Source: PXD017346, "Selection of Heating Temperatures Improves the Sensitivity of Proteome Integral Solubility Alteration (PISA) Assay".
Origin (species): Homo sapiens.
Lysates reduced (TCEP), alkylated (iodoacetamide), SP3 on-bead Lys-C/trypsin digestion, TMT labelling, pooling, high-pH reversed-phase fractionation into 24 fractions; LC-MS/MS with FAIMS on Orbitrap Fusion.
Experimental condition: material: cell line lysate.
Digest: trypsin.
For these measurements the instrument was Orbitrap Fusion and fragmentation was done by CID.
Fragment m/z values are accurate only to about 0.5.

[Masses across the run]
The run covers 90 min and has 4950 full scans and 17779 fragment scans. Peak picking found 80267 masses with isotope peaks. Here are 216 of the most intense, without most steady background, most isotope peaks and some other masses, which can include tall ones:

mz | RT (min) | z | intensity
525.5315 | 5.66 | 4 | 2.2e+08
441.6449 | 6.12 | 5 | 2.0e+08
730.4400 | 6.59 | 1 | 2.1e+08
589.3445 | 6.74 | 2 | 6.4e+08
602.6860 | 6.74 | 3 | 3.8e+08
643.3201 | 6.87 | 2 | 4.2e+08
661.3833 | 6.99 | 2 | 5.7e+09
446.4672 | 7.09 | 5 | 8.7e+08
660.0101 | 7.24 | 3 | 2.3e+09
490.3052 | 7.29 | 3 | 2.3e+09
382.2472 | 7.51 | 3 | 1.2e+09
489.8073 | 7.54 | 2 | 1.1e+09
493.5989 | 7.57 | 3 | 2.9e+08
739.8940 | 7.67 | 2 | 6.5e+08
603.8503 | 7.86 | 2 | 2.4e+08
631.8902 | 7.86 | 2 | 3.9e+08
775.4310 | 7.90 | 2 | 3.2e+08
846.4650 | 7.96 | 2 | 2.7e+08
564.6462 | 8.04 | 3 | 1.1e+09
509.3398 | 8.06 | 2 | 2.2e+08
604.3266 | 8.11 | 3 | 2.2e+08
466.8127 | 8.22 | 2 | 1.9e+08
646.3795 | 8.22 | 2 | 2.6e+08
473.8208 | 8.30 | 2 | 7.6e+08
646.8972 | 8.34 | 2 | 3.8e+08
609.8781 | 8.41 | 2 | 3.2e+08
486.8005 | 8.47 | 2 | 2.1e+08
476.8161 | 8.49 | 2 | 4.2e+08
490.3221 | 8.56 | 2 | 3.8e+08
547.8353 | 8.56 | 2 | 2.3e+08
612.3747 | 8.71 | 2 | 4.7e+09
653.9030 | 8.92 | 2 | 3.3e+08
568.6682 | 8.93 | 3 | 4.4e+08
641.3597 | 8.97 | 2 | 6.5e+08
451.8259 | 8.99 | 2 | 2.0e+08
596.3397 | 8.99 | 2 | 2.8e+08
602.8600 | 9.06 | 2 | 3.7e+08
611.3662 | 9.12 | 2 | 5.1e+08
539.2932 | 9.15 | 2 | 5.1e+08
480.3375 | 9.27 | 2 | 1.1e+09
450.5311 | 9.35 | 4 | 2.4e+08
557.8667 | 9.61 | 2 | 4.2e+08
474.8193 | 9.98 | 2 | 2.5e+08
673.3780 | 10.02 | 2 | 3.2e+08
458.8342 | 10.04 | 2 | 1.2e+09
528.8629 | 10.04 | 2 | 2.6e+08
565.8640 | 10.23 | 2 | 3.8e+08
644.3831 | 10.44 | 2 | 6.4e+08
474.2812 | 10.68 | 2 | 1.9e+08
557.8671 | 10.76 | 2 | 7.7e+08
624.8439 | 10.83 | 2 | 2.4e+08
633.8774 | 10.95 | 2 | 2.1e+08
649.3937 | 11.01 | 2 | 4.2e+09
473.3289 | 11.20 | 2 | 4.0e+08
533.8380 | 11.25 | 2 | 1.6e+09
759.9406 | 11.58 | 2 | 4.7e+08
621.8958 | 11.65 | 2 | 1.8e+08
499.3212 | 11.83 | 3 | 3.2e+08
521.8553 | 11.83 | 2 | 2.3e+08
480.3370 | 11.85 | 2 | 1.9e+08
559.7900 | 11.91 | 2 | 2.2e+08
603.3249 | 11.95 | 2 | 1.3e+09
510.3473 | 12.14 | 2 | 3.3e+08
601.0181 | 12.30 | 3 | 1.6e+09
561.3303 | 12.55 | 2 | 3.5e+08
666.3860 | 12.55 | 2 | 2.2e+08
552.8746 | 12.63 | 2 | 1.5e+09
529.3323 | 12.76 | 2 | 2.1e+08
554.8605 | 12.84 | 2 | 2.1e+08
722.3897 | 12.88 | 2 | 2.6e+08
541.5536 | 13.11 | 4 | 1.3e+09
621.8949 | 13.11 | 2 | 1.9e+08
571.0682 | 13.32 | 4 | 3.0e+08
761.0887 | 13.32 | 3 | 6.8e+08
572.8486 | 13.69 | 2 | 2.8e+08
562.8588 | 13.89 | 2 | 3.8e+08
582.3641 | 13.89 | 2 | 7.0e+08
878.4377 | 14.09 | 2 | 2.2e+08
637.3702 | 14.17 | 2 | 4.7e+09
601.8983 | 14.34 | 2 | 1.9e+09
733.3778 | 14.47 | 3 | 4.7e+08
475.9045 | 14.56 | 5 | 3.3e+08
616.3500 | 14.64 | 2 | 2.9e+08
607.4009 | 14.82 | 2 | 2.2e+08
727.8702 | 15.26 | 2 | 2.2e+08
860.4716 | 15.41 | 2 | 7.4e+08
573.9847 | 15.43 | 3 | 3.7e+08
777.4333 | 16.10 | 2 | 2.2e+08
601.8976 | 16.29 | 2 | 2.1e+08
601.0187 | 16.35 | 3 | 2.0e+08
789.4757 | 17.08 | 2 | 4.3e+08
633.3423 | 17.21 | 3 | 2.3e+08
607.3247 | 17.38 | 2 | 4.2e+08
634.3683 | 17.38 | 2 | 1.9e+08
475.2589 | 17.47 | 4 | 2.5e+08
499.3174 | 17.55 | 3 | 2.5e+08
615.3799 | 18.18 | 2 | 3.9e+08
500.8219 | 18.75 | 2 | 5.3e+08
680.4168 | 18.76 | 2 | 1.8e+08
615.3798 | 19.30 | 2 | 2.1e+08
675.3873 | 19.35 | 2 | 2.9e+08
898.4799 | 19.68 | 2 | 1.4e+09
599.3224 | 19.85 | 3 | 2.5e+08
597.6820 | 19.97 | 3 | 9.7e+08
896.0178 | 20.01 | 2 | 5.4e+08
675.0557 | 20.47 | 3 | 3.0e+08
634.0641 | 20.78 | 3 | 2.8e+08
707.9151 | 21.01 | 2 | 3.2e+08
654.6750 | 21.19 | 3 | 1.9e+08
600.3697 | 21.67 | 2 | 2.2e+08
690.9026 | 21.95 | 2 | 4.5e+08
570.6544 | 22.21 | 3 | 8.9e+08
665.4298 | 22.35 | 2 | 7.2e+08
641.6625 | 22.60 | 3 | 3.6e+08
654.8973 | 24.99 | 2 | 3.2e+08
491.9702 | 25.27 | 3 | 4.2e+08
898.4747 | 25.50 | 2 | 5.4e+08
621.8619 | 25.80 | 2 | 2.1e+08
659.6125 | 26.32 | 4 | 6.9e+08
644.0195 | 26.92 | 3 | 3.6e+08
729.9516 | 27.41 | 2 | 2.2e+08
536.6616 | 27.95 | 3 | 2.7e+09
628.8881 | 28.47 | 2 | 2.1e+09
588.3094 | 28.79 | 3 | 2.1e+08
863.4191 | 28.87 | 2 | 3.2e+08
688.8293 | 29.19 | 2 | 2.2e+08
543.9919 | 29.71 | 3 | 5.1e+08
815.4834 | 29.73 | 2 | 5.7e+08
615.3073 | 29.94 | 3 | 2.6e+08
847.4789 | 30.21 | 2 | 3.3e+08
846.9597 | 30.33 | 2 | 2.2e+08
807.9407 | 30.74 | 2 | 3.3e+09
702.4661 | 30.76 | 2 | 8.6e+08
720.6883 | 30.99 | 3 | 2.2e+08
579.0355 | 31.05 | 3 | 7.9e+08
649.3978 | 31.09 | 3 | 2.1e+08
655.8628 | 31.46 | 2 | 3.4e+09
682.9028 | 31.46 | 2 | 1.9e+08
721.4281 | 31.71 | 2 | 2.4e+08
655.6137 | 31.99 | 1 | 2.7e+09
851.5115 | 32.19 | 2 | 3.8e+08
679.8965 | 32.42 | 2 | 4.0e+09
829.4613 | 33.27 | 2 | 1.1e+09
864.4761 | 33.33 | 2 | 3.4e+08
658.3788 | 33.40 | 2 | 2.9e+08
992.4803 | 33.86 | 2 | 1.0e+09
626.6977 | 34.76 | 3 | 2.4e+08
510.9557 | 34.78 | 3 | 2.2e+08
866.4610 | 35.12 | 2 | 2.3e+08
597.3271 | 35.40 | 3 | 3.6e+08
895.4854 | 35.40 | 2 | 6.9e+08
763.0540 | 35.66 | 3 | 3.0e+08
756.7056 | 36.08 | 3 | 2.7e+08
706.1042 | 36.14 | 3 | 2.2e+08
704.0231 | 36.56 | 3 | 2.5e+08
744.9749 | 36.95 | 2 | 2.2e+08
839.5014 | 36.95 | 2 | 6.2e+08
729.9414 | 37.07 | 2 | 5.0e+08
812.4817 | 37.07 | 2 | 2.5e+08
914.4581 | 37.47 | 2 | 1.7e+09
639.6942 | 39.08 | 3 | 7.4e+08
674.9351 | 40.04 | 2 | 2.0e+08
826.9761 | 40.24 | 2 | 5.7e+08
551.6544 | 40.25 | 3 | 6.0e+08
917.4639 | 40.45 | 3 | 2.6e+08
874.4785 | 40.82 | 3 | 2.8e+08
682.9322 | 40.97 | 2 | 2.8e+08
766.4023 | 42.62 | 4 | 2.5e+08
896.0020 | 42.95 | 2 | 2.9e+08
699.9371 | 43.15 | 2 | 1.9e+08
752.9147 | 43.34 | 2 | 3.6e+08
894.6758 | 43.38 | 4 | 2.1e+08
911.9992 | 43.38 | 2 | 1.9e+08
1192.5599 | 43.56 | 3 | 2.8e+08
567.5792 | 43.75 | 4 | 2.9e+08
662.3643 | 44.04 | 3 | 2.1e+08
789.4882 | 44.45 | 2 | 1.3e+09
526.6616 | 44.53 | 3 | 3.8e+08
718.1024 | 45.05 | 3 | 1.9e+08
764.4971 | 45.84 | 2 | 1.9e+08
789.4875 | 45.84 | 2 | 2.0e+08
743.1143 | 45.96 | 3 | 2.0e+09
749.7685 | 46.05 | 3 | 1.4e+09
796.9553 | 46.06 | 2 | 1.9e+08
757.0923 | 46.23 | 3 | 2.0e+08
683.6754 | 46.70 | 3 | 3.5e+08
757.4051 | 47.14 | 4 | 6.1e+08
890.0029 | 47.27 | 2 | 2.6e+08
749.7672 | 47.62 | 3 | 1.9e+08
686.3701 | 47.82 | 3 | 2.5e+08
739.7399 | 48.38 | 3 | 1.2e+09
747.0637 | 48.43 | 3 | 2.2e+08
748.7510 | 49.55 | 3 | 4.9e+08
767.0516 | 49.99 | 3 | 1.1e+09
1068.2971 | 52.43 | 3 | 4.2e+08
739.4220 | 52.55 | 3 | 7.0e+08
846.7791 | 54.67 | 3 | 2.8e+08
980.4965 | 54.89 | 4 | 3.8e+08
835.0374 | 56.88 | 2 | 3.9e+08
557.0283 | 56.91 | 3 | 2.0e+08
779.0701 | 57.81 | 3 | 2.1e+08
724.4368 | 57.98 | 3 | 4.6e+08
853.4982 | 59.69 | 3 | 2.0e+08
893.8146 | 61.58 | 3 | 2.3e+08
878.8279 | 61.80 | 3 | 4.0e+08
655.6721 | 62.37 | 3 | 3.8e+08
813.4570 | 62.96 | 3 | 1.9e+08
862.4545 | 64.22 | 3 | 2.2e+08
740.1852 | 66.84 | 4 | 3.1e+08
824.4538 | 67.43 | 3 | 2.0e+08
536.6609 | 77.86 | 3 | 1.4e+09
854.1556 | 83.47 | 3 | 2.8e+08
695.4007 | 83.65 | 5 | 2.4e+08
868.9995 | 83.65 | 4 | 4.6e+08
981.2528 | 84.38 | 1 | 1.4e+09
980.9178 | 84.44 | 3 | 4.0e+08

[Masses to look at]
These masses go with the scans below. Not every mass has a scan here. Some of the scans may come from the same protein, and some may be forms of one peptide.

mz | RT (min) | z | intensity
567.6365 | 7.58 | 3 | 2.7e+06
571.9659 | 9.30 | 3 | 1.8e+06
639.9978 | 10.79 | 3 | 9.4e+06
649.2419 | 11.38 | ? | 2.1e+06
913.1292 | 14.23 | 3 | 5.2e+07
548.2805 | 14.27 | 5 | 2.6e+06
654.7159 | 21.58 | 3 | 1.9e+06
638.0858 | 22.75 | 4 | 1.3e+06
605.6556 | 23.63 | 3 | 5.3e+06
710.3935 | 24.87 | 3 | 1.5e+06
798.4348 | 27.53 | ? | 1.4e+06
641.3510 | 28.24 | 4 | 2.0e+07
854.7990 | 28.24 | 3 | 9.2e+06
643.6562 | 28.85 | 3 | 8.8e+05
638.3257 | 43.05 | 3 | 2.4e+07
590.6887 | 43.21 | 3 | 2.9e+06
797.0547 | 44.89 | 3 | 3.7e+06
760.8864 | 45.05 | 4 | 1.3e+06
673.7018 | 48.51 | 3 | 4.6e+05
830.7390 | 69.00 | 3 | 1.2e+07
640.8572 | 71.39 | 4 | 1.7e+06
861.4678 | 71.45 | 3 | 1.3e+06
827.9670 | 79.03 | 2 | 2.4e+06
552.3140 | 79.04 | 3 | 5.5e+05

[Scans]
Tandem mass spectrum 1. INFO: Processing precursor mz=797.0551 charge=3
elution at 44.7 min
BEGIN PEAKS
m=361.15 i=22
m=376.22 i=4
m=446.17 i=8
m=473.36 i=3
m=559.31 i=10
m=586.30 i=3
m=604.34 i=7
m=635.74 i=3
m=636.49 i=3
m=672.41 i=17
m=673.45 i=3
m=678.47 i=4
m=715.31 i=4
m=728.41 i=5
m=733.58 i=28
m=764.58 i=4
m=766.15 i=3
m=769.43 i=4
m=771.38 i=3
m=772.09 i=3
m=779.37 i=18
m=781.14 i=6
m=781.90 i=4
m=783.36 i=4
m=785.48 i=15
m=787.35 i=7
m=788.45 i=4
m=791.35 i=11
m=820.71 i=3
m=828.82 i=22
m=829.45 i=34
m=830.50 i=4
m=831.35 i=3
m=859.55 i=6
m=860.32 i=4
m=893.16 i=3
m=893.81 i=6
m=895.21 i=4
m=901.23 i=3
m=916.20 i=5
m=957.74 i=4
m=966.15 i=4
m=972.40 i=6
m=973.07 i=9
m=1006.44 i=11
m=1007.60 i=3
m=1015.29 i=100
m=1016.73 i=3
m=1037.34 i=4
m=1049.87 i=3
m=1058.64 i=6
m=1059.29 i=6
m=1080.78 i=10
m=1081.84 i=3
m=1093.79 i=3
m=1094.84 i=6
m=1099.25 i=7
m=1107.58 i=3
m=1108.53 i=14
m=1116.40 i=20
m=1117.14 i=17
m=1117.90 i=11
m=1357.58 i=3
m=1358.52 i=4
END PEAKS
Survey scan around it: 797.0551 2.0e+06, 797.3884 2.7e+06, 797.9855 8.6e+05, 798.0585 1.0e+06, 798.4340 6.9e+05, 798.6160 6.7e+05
Explained peaks: 361.15: y_3 | 604.34: y_5 | 733.58: y_6 | 859.55: y_15^2 | 916.20: y_16^2 | 972.40: y_17^2 | 446.17: b_2 | 559.31: b_3 | 672.41: b_4 | 769.43: b_5 | 828.82: b_13^2 | 1015.29: b_16^2 | 1058.64: b_17^2 | 586.30: y_5-18 | 715.31: y_6-18 | 1116.40: b_8-18 | 1006.44: b_16-18^2 or b_16-17^2 | 791.35: p-18^3 | 673.45: b_4 M+1
Interpretation: [+229.1629]-SEIIPMFSNLASDEQDSVR plus a sodium ion in place of a proton (+21.982 Da), site not determined
Certainty: strong, 90%
Not ruled out: none close
From: Serine/threonine-protein phosphatase 2A 65 kDa regulatory subunit A alpha isoform (PPP2R1A, P30153)

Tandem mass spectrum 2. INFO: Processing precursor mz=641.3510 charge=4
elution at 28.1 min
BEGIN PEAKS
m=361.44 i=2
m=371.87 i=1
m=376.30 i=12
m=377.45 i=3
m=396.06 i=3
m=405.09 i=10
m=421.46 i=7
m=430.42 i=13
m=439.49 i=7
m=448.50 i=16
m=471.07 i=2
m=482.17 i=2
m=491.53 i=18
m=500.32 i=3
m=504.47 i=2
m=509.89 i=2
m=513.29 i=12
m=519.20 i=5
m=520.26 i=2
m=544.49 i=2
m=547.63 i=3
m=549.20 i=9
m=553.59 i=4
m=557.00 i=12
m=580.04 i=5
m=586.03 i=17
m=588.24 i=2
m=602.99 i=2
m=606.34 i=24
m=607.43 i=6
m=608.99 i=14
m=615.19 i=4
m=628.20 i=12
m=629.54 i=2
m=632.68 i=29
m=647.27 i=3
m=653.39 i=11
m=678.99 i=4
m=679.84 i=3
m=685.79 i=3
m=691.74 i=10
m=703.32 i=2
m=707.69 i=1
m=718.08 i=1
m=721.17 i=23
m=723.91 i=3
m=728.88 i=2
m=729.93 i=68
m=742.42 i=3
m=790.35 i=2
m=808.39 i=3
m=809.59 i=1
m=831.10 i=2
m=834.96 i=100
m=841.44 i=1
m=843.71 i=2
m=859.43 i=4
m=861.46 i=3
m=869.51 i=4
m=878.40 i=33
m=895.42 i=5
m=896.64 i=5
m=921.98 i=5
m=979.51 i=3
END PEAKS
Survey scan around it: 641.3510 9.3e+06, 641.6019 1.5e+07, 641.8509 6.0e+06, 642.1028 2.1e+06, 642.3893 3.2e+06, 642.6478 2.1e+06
Explained peaks: 376.30: y_1 | 491.53: y_2 | 606.34: y_3 | 808.39: y_5 | 405.09: y_5^2 | 895.42: y_6 | 448.50: y_6^2 | 861.46: y_13^2 | 742.42: b_5 | 549.20: b_8^2 | 678.99: b_10^2 | 834.96: b_13^2 | 878.40: b_14^2 | 703.32: y_4-18 | 790.35: y_5-18 | 430.42: a_2 | 721.17: y_4 or b_11-17^2 | 377.45: y_1 M+1 | 607.43: y_3 M+1 | 809.59: y_5 M+1
Interpretation: [+229.1629]-IDGNLVVRPYTPISSDDDK[+229.1629]
Certainty: very strong, 99%
Not ruled out: none close
From: NADH-cytochrome b5 reductase 3 (CYB5R3, P00387)

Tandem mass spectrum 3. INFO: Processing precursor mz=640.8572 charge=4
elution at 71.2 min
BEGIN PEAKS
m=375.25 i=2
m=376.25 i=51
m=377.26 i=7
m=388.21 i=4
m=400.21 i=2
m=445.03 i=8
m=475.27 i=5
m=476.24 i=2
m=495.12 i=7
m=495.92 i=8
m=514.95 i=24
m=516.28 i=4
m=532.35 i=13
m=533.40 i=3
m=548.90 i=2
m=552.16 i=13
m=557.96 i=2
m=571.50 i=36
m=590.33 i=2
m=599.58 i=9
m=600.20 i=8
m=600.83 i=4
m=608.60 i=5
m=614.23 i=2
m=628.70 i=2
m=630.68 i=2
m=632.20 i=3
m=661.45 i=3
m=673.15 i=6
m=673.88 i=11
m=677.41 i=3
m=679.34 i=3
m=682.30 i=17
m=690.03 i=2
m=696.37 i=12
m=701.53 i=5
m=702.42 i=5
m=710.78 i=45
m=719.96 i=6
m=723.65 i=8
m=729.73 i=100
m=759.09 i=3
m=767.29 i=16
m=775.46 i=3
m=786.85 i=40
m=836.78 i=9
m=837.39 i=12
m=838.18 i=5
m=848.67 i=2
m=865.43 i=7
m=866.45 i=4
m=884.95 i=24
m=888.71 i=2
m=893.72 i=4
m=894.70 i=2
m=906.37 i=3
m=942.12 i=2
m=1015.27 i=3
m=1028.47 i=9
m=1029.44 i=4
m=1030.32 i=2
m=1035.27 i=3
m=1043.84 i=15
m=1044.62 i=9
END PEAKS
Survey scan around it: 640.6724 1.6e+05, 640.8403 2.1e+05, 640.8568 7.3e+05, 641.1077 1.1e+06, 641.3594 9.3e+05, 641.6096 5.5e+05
Explained peaks: 376.25: y_1 | 475.27: y_2 | 532.35: y_3 | 775.46: y_5 | 888.71: y_6 | 552.16: y_8^2 | 608.60: y_9^2 | 682.30: y_10^2 | 710.78: y_11^2 | 767.29: y_12^2 | 516.28: b_3 | 679.34: b_4 | 865.43: b_6 | 1028.47: b_7 | 514.95: b_7^2 | 571.50: b_8^2 | 729.73: b_11^2 | 786.85: b_12^2 | 836.78: b_13^2 | 1043.84: b_17^2 | 445.03: y_6^2 or b_2 | 599.58: y_9-18^2 or b_9^2 | 377.26: y_1 M+1 | 476.24: y_2 M+1 | 533.40: y_3 M+1 | 866.45: b_6 M+1 | 1029.44: b_7 M+1
Interpretation: [+229.1629]-SQAYADYIGFILTLNEGVK[+229.1629]
Certainty: very strong, 99%
Not ruled out: none close
From: Serine/threonine-protein phosphatase 2A activator (PTPA, Q15257)

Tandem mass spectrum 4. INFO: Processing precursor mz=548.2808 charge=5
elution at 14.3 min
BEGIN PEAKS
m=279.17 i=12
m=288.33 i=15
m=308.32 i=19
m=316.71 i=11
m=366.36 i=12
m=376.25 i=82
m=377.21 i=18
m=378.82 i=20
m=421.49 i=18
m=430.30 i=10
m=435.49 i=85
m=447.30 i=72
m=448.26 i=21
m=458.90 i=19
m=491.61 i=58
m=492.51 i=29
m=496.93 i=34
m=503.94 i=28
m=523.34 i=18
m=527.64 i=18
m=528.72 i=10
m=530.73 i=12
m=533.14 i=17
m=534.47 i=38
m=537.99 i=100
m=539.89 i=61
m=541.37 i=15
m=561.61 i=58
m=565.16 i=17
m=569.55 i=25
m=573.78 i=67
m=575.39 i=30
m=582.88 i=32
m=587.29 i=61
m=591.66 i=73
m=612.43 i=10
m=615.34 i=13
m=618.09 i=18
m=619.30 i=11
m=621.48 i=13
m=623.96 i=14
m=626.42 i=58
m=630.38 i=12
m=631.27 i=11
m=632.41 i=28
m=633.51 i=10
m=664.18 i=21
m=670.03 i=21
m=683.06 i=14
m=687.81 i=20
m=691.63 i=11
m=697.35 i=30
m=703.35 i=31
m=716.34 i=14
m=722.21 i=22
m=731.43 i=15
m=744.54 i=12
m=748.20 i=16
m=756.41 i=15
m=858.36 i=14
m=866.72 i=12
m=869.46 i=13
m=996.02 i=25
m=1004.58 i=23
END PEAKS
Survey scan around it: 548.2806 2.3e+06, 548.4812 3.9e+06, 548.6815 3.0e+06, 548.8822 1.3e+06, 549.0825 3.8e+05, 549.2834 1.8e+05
Explained peaks: 376.25: y_1 | 447.30: y_2 | 575.39: y_3 | 288.33: y_3^2 | 632.41: y_4 | 731.43: y_5 | 366.36: y_5^2 | 503.94: y_7^2 | 561.61: y_8^2 | 683.06: y_10^2 | 756.41: b_7 | 378.82: b_7^2 | 869.46: b_8 | 435.49: b_8^2 | 573.78: b_10^2 | 630.38: b_11^2 | 744.54: b_13^2 | 866.72: b_15^2 | 615.34: y_4-17 | 430.30: y_2-17 or y_6^2 | 377.21: y_1 M+1 | 448.26: y_2 M+1 | 633.51: y_4 M+1
Interpretation: TSRPENAIIYNNNEDFQVGQAK[+229.1629]
Certainty: very strong, 99%
Not ruled out: none close
From: Transketolase (TKT, P29401)

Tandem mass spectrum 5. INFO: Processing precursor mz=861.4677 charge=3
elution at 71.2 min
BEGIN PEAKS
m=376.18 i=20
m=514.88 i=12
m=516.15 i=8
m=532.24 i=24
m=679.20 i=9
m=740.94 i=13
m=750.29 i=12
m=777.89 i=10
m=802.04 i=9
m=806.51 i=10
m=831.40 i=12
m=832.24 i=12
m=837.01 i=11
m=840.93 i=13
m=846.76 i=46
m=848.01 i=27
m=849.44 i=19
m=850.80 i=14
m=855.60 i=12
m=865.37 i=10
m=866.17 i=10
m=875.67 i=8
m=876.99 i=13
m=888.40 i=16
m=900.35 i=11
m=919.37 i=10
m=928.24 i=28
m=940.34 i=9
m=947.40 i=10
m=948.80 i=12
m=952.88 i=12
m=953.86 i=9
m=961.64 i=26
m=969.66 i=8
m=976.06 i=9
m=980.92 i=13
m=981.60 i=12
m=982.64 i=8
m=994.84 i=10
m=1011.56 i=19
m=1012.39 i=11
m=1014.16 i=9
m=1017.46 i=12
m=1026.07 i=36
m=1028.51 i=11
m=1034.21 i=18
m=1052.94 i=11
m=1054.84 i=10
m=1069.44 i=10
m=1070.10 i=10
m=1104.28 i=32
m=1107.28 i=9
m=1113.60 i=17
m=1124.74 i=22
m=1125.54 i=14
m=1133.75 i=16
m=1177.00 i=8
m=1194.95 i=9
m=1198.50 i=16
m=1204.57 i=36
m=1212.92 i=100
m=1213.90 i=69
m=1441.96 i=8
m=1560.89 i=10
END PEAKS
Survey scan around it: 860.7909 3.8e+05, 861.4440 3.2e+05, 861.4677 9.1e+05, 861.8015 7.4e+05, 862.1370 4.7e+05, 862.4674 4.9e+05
Explained peaks: none
Interpretation: not identified

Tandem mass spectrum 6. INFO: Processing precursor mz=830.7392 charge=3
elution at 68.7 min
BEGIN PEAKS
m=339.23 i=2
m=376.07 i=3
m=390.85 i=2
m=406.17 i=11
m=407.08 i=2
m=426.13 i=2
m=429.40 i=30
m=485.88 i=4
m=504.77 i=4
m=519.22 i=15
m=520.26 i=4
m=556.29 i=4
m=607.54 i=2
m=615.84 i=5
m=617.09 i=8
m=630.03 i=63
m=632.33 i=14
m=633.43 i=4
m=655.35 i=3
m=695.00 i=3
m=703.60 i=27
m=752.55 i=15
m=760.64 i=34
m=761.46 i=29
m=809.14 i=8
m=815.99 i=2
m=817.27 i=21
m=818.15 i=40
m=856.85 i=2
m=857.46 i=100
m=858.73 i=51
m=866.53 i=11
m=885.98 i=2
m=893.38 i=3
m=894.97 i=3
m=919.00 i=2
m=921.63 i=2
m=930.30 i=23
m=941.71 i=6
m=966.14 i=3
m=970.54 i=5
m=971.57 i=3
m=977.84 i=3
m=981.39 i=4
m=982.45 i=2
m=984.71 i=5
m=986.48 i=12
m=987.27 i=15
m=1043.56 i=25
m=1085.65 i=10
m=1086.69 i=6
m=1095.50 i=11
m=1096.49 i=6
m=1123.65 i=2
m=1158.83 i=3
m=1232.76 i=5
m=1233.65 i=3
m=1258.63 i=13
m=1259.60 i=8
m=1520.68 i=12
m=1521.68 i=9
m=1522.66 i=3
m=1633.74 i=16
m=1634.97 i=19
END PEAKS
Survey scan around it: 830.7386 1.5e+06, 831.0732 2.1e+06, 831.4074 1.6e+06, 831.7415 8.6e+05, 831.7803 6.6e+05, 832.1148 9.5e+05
Explained peaks: 406.17: y_3 | 519.22: y_4 | 632.33: y_5 | 857.46: y_8 | 429.40: y_8^2 | 970.54: y_9 | 485.88: y_9^2 | 1085.65: y_10 | 1232.76: y_11 | 617.09: y_11^2 | 556.29: b_2 | 866.53: b_4 | 981.39: b_5 | 1095.50: b_6 | 1258.63: b_7 | 630.03: b_7^2 | 1520.68: b_9 | 1633.74: b_10 | 817.27: b_10^2 | 930.30: b_13^2 | 986.48: b_14^2 | 703.60: y_6 or b_8^2 | 760.64: b_9^2 or y_7 | 407.08: y_3 M+1 | 520.26: y_4 M+1 | 633.43: y_5 M+1 | 971.57: y_9 M+1 | 982.45: b_5 M+1 | 1086.69: y_10 M+1 | 1096.49: b_6 M+1 | 1233.65: y_11 M+1 | 1259.60: b_7 M+1 | 1521.68: b_9 M+1
Interpretation: [+229.1629]-YYFYDNYFDLPGALLC[+57.0215]AR
Certainty: very strong, 99%
Not ruled out: none close
From: 5'-nucleotidase domain-containing protein 1 (NT5DC1, Q5TFE4)

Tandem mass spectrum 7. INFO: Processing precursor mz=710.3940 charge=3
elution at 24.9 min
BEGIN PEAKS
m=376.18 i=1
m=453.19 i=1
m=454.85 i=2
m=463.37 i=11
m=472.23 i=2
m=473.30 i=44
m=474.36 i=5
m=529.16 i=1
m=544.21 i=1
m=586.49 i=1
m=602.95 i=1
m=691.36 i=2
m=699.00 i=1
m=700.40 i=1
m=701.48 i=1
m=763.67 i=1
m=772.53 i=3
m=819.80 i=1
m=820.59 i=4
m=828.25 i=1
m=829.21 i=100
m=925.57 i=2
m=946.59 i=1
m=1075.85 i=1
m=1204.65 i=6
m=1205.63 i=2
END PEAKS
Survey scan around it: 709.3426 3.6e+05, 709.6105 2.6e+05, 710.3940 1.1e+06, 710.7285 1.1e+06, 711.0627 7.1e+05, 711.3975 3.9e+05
Explained peaks: 473.30: y_2 | 463.37: y_6^2 | 1204.65: b_9 | 772.53: b_12^2 | 829.21: b_13^2 | 474.36: y_2 M+1 | 1205.63: b_9 M+1
Interpretation: [+229.1629]-SNIFGPTEEPQNIPK[+229.1629]
Certainty: very strong, 99%
Not ruled out: none close
From: Jupiter microtubule associated homolog 2 (JPT2, Q9H910)

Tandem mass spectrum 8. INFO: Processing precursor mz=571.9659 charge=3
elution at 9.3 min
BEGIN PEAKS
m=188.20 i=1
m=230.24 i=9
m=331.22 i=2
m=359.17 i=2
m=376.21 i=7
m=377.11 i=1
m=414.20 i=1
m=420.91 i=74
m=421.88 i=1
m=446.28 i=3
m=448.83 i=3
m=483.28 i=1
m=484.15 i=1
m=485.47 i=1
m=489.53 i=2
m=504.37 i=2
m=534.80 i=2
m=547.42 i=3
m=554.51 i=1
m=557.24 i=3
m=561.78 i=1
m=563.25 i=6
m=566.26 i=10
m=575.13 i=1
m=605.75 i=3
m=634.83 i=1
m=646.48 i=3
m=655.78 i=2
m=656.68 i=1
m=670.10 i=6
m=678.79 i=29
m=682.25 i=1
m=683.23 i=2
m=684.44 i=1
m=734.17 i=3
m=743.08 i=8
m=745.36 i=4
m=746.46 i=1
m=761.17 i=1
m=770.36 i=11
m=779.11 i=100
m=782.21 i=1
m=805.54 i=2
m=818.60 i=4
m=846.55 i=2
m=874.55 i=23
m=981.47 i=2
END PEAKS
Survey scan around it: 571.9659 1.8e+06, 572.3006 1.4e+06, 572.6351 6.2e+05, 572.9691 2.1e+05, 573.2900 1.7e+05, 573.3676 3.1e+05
Explained peaks: 376.21: y_1 | 818.60: y_4 | 678.79: y_9^2 | 359.17: b_1 | 446.28: b_2 | 646.48: b_4 | 745.36: b_5 | 448.83: b_6^2 | 605.75: b_8^2 | 557.24: b_3-18 | 547.42: a_3 | 566.26: p-18^3 | 377.11: y_1 M+1 | 746.46: b_5 M+1
Interpretation: [+229.1629]-ESEAVEWQQK[+229.1629] + a sodium ion in place of a proton (+21.982 Da) (site open)
Certainty: strong, 90%
Not ruled out: none close
From: Moesin (MSN, P26038)

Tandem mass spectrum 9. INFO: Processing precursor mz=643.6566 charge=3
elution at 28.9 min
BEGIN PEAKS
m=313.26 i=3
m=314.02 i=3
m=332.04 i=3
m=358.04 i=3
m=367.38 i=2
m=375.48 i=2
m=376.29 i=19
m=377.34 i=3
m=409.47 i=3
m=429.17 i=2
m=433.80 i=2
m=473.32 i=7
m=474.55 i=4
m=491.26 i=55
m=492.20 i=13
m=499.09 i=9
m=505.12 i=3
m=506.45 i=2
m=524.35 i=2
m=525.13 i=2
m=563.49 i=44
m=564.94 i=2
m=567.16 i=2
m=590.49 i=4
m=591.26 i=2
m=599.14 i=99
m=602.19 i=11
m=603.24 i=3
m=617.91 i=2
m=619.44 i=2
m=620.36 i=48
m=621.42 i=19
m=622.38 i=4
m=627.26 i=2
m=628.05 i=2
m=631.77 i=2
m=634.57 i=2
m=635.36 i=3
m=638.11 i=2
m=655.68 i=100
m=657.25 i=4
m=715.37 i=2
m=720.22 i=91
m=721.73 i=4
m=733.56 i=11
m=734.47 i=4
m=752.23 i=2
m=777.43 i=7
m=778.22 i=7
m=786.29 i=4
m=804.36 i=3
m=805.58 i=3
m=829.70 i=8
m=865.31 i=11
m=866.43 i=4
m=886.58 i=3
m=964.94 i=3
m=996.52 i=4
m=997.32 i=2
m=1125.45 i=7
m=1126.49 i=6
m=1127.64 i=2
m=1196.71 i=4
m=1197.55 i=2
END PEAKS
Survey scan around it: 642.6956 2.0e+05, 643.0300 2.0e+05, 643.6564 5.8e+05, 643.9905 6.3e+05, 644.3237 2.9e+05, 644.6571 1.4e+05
Explained peaks: 376.29: y_1 | 491.26: y_2 | 620.36: y_3 | 733.56: y_4 | 804.36: y_5 | 865.31: b_5 | 996.52: b_6 | 499.09: b_6^2 | 1125.45: b_7 | 563.49: b_7^2 | 1196.71: b_8 | 599.14: b_8^2 | 655.68: b_9^2 | 720.22: b_10^2 | 473.32: y_2-18 | 602.19: y_3-18 | 715.37: y_4-18 | 377.34: y_1 M+1 | 492.20: y_2 M+1 | 603.24: y_3-18 M+1 | 621.42: y_3 M+1 | 734.47: y_4 M+1 | 866.43: b_5 M+1 | 997.32: b_6 M+1 | 1126.49: b_7 M+1 | 1197.55: b_8 M+1
Interpretation: [+229.1629]-QM[+15.9949]SC[+57.0215]LMEALEDK[+229.1629]
Certainty: very strong, 99%
Not ruled out: none close
From: Golgi apparatus protein 1 (GLG1, Q92896)

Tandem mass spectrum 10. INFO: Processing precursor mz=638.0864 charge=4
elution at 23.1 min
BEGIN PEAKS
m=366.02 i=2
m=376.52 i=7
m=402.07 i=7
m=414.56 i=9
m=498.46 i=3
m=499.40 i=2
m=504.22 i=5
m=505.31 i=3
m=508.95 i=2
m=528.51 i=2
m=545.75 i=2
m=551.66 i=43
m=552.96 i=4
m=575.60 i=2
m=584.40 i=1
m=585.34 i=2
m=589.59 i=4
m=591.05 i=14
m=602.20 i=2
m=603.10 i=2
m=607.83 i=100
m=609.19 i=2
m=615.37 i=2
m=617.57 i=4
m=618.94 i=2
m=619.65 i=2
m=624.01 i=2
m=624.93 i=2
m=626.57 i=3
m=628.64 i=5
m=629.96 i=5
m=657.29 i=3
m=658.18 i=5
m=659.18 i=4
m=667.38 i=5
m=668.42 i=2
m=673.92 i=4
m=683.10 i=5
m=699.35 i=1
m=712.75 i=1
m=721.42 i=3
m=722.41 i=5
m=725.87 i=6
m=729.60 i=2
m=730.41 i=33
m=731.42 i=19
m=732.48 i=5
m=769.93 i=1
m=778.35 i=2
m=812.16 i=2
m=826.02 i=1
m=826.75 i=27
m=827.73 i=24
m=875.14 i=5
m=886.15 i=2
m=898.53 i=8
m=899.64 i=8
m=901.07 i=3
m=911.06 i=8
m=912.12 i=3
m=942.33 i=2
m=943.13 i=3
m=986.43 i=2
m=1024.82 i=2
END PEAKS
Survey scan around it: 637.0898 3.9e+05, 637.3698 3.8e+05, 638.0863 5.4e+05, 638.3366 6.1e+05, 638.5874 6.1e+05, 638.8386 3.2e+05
Explained peaks: 504.22: y_2 | 667.38: y_3 | 721.42: y_9^2 | 826.75: y_11^2 | 551.66: y_11^3 | 528.51: b_3 | 730.41: b_5 | 414.56: b_6^2 | 898.53: b_7 | 618.94: b_10^2 | 668.42: y_3 M+1 | 731.42: b_5 M+1
Interpretation: [+229.1629]-LGQSDPAPLQHQMDIYQK[+229.1629] with a sodium ion in place of a proton (+21.982 Da); the site is not settled
Certainty: strong, 90%
Not ruled out: none close
From: Transketolase (TKT, P29401)

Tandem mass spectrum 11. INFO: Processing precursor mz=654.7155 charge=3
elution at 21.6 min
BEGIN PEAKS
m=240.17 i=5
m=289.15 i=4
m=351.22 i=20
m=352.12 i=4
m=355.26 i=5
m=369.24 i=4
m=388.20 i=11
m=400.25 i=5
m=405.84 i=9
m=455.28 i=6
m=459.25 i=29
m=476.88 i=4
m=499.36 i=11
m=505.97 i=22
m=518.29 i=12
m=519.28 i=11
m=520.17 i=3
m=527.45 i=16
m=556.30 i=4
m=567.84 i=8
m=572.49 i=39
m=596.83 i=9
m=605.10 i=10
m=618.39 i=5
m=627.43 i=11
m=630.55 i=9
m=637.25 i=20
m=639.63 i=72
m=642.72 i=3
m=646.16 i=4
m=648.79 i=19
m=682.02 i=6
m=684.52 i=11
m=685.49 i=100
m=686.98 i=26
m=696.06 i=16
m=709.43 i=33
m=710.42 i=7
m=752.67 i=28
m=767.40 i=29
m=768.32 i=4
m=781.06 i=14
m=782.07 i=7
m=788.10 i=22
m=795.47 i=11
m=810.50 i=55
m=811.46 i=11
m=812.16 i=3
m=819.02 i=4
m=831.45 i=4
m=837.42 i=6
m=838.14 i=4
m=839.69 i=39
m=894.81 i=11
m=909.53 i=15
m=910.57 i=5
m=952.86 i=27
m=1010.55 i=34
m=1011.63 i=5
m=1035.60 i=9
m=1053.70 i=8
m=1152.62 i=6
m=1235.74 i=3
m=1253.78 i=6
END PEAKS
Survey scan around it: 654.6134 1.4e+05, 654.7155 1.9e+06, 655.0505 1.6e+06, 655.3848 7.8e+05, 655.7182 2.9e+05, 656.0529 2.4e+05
Explained peaks: 289.15: y_2 | 388.20: y_3 | 459.25: y_4 | 572.49: y_5 | 709.43: y_6 | 355.26: y_6^2 | 810.50: y_7 | 405.84: y_7^2 | 909.53: y_8 | 455.28: y_8^2 | 1010.55: y_9 | 505.97: y_9^2 | 639.63: y_12^2 | 831.45: y_16^2 | 400.25: b_2 | 499.36: b_3 | 556.30: b_4 | 685.49: b_5 | 839.69: b_7 | 476.88: b_8^2 | 1053.70: b_9 | 527.45: b_9^2 | 1152.62: b_10 | 1253.78: b_11 | 627.43: b_11^2 | 696.06: b_12^2 | 752.67: b_13^2 | 788.10: b_14^2 | 837.42: b_15^2 | 894.81: b_16^2 | 630.55: y_12-18^2 | 1035.60: b_9-18 | 518.29: b_9-18^2 | 567.84: b_10-18^2 | 1235.74: b_11-18 | 618.39: b_11-18^2 | 686.98: b_12-18^2 | 648.79: p-18^3 | 710.42: y_6 M+1 | 811.46: y_7 M+1 | 910.57: y_8 M+1 | 1011.63: y_9 M+1
Interpretation: [+229.1629]-AVVGEPGITVTHLAVNR
Certainty: very strong, 99%
Not ruled out: none close
From: Transketolase (TKT, P29401)

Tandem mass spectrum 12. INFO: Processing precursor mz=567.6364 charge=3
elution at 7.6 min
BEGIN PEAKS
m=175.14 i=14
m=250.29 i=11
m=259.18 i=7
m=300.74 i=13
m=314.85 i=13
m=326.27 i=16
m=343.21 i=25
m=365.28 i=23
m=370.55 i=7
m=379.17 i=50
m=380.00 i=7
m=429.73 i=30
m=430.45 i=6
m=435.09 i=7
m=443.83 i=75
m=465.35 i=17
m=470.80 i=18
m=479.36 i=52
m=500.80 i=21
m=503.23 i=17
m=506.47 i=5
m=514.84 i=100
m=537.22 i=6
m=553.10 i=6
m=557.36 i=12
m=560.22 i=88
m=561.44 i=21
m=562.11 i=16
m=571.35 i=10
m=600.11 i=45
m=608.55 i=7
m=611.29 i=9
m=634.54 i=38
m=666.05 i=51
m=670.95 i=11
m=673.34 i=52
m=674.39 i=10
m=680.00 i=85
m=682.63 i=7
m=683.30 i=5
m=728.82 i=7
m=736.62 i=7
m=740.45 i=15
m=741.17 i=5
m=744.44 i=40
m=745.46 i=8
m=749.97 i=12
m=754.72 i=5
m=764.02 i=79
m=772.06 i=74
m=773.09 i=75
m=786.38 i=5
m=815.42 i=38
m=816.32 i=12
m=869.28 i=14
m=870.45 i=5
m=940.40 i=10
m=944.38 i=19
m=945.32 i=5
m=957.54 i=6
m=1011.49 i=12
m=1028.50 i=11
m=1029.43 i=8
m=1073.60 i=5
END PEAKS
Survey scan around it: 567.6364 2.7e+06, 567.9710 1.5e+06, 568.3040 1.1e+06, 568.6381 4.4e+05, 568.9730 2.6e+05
Explained peaks: 175.14: y_1 | 503.23: y_4 | 560.22: y_5 | 673.34: y_6 | 744.44: y_7 | 815.42: y_8 | 944.38: y_9 | 1073.60: y_10 | 537.22: y_10^2 | 250.29: b_2^2 | 314.85: b_3^2 | 379.17: b_4^2 | 443.83: b_5^2 | 957.54: b_6 | 479.36: b_6^2 | 1028.50: b_7 | 514.84: b_7^2 | 571.35: b_8^2 | 600.11: b_9^2 | 764.02: b_12^2 | 326.27: y_3-17 | 611.29: b_3-17 | 740.45: b_4-17 | 1011.49: b_7-17 | 343.21: y_3 or b_1 | 670.95: b_10-18^2 or y_12-18^2 | 680.00: y_12^2 or b_10^2 | 674.39: y_6 M+1 | 745.46: y_7 M+1 | 816.32: y_8 M+1 | 945.32: y_9 M+1 | 1029.43: b_7 M+1
Interpretation: [+229.1629]-LREEEAALGC[+57.0215]PAR
Certainty: very strong, 99%
Not ruled out: none close
From: DNA repair protein XRCC3 (XRCC3, O43542)

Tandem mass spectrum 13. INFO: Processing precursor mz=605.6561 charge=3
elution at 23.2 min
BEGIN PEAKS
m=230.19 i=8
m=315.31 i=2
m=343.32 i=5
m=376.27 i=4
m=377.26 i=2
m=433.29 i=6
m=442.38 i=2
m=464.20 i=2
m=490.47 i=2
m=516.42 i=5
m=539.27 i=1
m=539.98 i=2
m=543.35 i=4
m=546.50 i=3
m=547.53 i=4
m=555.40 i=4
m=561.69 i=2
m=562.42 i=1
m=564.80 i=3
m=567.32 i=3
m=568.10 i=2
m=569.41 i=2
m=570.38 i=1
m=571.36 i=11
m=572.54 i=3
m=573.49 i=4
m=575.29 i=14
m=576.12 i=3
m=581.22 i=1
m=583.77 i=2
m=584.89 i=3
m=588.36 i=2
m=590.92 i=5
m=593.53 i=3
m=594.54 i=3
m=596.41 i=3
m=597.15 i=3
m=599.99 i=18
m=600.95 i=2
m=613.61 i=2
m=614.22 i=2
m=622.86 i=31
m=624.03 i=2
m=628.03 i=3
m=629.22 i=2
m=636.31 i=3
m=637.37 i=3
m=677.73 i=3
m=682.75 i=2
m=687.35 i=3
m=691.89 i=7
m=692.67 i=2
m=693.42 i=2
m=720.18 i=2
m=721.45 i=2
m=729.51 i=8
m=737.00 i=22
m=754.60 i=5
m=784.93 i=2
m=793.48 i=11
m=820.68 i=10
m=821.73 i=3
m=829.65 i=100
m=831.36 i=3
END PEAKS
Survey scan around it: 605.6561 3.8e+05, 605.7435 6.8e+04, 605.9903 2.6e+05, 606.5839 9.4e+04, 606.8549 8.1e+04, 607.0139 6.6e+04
Explained peaks: none
Interpretation: unassigned

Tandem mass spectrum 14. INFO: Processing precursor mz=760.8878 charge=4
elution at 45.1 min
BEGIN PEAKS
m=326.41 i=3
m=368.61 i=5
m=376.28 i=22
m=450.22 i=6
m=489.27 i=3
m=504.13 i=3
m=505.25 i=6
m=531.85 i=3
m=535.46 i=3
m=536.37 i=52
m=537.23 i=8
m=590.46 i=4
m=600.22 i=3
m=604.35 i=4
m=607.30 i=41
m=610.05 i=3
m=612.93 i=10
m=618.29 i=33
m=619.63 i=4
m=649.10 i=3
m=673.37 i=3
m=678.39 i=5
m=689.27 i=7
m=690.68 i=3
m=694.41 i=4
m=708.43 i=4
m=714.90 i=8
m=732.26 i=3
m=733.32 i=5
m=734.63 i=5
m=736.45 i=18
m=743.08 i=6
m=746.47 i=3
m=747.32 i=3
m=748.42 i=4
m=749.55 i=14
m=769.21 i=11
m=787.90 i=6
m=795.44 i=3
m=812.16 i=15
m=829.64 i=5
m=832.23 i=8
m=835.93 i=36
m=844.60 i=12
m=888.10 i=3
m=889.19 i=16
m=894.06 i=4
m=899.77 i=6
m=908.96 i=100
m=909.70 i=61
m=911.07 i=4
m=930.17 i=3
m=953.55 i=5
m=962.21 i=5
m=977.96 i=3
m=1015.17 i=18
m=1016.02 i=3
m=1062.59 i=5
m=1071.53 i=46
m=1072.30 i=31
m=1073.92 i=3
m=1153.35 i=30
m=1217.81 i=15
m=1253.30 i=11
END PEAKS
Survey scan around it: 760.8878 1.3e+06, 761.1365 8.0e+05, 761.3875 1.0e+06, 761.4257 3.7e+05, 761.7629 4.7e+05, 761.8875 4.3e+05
Explained peaks: 376.28: y_1 | 536.37: y_2 | 607.30: y_3 | 736.45: y_4 | 612.93: y_8^2 | 812.16: y_11^2 | 829.64: b_5 | 787.90: b_11^2 | 844.60: b_12^2 | 908.96: b_13^2 | 1015.17: b_15^2 | 1071.53: b_16^2 | 1153.35: b_17^2 | 1217.81: b_18^2 | 1253.30: b_19^2 | 537.23: y_2 M+1
Interpretation: [+229.1629]-VEELEMTEDIRLEPDLYEAC[+57.0215]K[+229.1629]
Certainty: very strong, 99%
Not ruled out: none close
From: Golgi apparatus protein 1 (GLG1, Q92896)

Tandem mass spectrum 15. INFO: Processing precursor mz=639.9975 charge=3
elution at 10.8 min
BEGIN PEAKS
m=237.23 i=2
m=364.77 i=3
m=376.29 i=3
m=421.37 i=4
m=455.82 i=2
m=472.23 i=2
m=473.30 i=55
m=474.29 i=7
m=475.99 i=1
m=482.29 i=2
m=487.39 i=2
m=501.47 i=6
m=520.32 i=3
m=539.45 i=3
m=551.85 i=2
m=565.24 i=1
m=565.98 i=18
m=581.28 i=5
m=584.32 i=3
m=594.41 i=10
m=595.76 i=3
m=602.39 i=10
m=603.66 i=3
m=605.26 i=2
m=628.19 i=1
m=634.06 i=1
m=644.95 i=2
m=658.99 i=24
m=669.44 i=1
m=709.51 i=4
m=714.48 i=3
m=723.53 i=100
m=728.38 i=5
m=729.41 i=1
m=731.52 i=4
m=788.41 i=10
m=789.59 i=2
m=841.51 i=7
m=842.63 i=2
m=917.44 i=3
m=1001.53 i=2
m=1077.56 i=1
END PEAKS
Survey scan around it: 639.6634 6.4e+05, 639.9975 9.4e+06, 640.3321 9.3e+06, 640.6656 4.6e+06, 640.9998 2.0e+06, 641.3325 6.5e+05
Explained peaks: 376.29: y_1 | 473.30: y_2 | 602.39: y_3 | 731.52: y_4 | 788.41: y_5 | 917.44: y_6 | 1077.56: y_7 | 539.45: y_7^2 | 595.76: y_8^2 | 482.29: b_2 | 581.28: b_3 | 728.38: b_4 | 364.77: b_4^2 | 841.51: b_5 | 421.37: b_5^2 | 1001.53: b_6 | 501.47: b_6^2 | 565.98: b_7^2 | 594.41: b_8^2 | 658.99: b_9^2 | 723.53: b_10^2 | 584.32: y_3-18 | 474.29: y_2 M+1 | 729.41: b_4 M+1 | 789.59: y_5 M+1 | 842.63: b_5 M+1
Interpretation: [+229.1629]-DHVFLC[+57.0215]EGEEPK[+229.1629]
Certainty: very strong, 99%
Not ruled out: none close
From: Jupiter microtubule associated homolog 2 (JPT2, Q9H910)

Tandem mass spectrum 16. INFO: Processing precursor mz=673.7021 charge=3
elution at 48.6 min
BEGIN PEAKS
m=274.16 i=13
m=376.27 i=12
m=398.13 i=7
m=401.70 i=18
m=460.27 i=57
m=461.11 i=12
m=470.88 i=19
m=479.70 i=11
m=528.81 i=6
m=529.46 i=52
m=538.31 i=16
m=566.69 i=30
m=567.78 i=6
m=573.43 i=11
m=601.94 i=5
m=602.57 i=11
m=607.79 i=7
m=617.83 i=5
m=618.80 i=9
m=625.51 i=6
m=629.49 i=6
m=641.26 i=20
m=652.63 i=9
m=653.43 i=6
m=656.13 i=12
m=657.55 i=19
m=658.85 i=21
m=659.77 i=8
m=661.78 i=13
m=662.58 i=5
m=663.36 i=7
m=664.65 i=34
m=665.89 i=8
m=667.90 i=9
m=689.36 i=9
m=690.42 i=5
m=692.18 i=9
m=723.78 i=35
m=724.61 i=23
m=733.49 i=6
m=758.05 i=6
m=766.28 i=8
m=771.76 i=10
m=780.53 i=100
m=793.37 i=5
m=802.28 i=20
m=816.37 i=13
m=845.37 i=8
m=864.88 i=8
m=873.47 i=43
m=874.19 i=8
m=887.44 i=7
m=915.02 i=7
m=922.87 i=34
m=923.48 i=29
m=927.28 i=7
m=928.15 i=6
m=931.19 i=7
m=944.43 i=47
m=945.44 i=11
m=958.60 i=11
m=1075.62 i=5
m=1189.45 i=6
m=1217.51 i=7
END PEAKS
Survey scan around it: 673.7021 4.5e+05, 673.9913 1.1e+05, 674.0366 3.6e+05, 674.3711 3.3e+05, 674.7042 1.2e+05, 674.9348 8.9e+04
Explained peaks: 274.16: y_2 | 460.27: y_3 | 573.43: y_4 | 816.37: y_6 | 887.44: y_7 | 944.43: y_8 | 1217.51: y_11 | 689.36: b_4 | 802.28: b_5 | 401.70: b_5^2 | 1075.62: b_8 | 538.31: b_8^2 | 566.69: b_9^2 | 602.57: b_10^2 | 723.78: b_12^2 | 780.53: b_13^2 | 873.47: b_14^2 | 922.87: b_15^2 | 529.46: b_8-18^2 | 667.90: p-18^3 | 461.11: y_3 M+1 | 690.42: b_4 M+1 | 945.44: y_8 M+1
Interpretation: [+229.1629]-LSC[+57.0215]VISSVGANEIWVR
Certainty: very strong, 99%
Not ruled out: none close
From: Sin3 histone deacetylase corepressor complex component SDS3 (SUDS3, Q9H7L9)

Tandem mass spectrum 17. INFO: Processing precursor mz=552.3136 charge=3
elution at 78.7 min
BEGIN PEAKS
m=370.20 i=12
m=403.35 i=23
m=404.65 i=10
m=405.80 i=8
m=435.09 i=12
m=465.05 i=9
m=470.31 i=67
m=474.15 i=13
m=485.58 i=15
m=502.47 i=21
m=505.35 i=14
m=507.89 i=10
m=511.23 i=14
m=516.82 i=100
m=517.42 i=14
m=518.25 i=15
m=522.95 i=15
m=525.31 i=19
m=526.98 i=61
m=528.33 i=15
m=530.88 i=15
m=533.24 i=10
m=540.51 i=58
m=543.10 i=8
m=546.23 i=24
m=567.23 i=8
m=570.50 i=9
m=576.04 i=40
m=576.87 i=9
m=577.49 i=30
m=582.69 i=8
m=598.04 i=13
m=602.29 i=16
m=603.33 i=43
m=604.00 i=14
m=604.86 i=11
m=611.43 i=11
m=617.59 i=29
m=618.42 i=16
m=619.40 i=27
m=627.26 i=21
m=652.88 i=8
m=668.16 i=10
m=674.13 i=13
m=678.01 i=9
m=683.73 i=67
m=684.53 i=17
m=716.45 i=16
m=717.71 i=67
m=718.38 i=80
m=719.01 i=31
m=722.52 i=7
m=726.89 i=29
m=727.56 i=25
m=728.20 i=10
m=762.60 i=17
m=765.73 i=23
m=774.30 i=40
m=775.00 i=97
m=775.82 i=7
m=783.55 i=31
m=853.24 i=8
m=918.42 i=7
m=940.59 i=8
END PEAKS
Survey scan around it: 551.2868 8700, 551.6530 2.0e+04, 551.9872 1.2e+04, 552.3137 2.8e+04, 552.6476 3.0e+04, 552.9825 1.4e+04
Explained peaks: 403.35: y_4 | 502.47: y_5 | 603.33: y_6 | 716.45: y_7 | 540.51: b_2 | 611.43: b_3 | 470.31: b_6^2 | 526.98: b_7^2 | 577.49: b_8^2 | 627.26: b_9^2 | 683.73: b_10^2 | 783.55: b_12^2 | 722.52: b_4-17
Interpretation: [+229.1629]-YFAQEALTVLSLA
Certainty: strong, 90%
Not ruled out: none close
From: Serine/threonine-protein phosphatase 2A 65 kDa regulatory subunit A alpha isoform (PPP2R1A, P30153)

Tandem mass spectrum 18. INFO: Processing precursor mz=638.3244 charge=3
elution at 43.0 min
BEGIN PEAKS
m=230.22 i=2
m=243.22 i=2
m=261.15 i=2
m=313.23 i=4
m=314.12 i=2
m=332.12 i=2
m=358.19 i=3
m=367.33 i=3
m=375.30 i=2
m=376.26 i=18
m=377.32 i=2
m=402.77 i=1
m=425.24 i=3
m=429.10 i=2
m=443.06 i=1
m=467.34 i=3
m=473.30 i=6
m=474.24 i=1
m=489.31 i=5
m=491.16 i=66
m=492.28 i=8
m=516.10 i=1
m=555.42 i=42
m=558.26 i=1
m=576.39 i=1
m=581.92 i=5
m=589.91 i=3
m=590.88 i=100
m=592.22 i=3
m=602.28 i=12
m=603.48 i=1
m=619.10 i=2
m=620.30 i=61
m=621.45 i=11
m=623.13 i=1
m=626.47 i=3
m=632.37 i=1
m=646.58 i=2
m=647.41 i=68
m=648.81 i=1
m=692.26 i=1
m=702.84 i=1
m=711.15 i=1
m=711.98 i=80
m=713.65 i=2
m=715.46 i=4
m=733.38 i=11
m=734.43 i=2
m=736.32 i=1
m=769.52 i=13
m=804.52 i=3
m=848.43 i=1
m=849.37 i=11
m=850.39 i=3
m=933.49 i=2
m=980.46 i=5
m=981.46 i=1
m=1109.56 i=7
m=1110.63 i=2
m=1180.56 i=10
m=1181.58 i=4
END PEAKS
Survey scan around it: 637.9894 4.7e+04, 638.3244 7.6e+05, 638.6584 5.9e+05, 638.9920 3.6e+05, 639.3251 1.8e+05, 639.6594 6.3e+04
Compared with scan 9, the neutral mass is about 16.00 Da lighter. The peaks in common include that scan's y_1, y_3, y_4 and y_5. Shifted by that mass, divided by the ion's charge: scan 9's b_5 to 849.37, b_6 to 980.46, b_7 to 1109.56, b_7^2 to 555.42, b_8 to 1180.56.
Explained peaks: 376.26: y_1 | 620.30: y_3 | 733.38: y_4 | 367.33: y_4^2 | 804.52: y_5 | 933.49: y_6 | 467.34: y_6^2 | 358.19: b_1 | 489.31: b_2 | 849.37: b_5 | 425.24: b_5^2 | 980.46: b_6 | 1109.56: b_7 | 555.42: b_7^2 | 1180.56: b_8 | 590.88: b_8^2 | 647.41: b_9^2 | 711.98: b_10^2 | 473.30: y_2-18 | 602.28: y_3-18 | 715.46: y_4-18 | 581.92: b_8-18^2 | 491.16: y_2 or b_6^2 | 769.52: b_11^2 or y_11-18^2 | 377.32: y_1 M+1 | 474.24: y_2-18 M+1 | 603.48: y_3-18 M+1 | 621.45: y_3 M+1 | 734.43: y_4 M+1 | 850.39: b_5 M+1 | 981.46: b_6 M+1 | 1110.63: b_7 M+1 | 1181.58: b_8 M+1
Interpretation: [+229.1629]-QMSC[+57.0215]LMEALEDK[+229.1629]
Certainty: very strong, 99%
Not ruled out: none close
From: Golgi apparatus protein 1 (GLG1, Q92896)

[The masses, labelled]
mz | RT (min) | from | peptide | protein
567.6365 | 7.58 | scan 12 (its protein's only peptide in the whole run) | [+229.1629]-LREEEAALGC[+57.0215]PAR | XRCC3 (rests on one peptide)
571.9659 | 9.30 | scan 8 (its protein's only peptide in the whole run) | [+229.1629]-ESEAVEWQQK[+229.1629] with a sodium ion in place of a proton (+21.982 Da) (unlocalised) | MSN (rests on one peptide)
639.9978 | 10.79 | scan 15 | [+229.1629]-DHVFLC[+57.0215]EGEEPK[+229.1629] | JPT2
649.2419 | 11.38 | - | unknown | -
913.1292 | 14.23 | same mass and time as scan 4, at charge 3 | TSRPENAIIYNNNEDFQVGQAK[+229.1629] | TKT
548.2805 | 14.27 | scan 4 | TSRPENAIIYNNNEDFQVGQAK[+229.1629] | TKT
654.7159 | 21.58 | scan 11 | [+229.1629]-AVVGEPGITVTHLAVNR | TKT
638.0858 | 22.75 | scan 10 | [+229.1629]-LGQSDPAPLQHQMDIYQK[+229.1629] with a sodium ion in place of a proton (+21.982 Da); the site is not settled | TKT
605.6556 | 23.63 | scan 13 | unknown | -
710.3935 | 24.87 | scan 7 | [+229.1629]-SNIFGPTEEPQNIPK[+229.1629] | JPT2
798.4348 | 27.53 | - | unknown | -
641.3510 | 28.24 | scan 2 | [+229.1629]-IDGNLVVRPYTPISSDDDK[+229.1629] | CYB5R3
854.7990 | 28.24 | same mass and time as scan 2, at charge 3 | [+229.1629]-IDGNLVVRPYTPISSDDDK[+229.1629] | CYB5R3
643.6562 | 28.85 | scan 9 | [+229.1629]-QM[+15.9949]SC[+57.0215]LMEALEDK[+229.1629] | GLG1
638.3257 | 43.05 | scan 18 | [+229.1629]-QMSC[+57.0215]LMEALEDK[+229.1629] | GLG1
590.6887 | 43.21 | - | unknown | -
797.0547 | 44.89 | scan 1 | [+229.1629]-SEIIPMFSNLASDEQDSVR, carrying a sodium ion in place of a proton (+21.982 Da) at an undetermined site | PPP2R1A
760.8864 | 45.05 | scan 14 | [+229.1629]-VEELEMTEDIRLEPDLYEAC[+57.0215]K[+229.1629] | GLG1
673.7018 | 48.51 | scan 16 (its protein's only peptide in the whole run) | [+229.1629]-LSC[+57.0215]VISSVGANEIWVR | SUDS3 (rests on one peptide)
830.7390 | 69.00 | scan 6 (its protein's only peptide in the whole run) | [+229.1629]-YYFYDNYFDLPGALLC[+57.0215]AR | NT5DC1 (rests on one peptide)
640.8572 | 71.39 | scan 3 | [+229.1629]-SQAYADYIGFILTLNEGVK[+229.1629] | PTPA
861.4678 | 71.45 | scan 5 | unknown | -
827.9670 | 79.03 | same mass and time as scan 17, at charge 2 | [+229.1629]-YFAQEALTVLSLA | PPP2R1A
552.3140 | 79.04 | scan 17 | [+229.1629]-YFAQEALTVLSLA | PPP2R1A

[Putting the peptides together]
- Scans 1 and 17: 2 peptides of Serine/threonine-protein phosphatase 2A 65 kDa regulatory subunit A alpha isoform (PPP2R1A, P30153). These scans cover residues 203-221 and 577-589 of its 589 residues.
- Scans 4, 10 and 11: 3 peptides of Transketolase (TKT, P29401). These scans cover residues 187-204, 472-493 and 575-591 of its 623 residues.
- Scans 7 and 15: 2 peptides of Jupiter microtubule associated homolog 2 (JPT2, Q9H910). These scans cover residues 45-59 and 113-124 of its 190 residues.
- Scans 9, 14 and 18: 2 peptides of Golgi apparatus protein 1 (GLG1, Q92896). These scans cover residues 807-827 and 1089-1100 of its 1179 residues.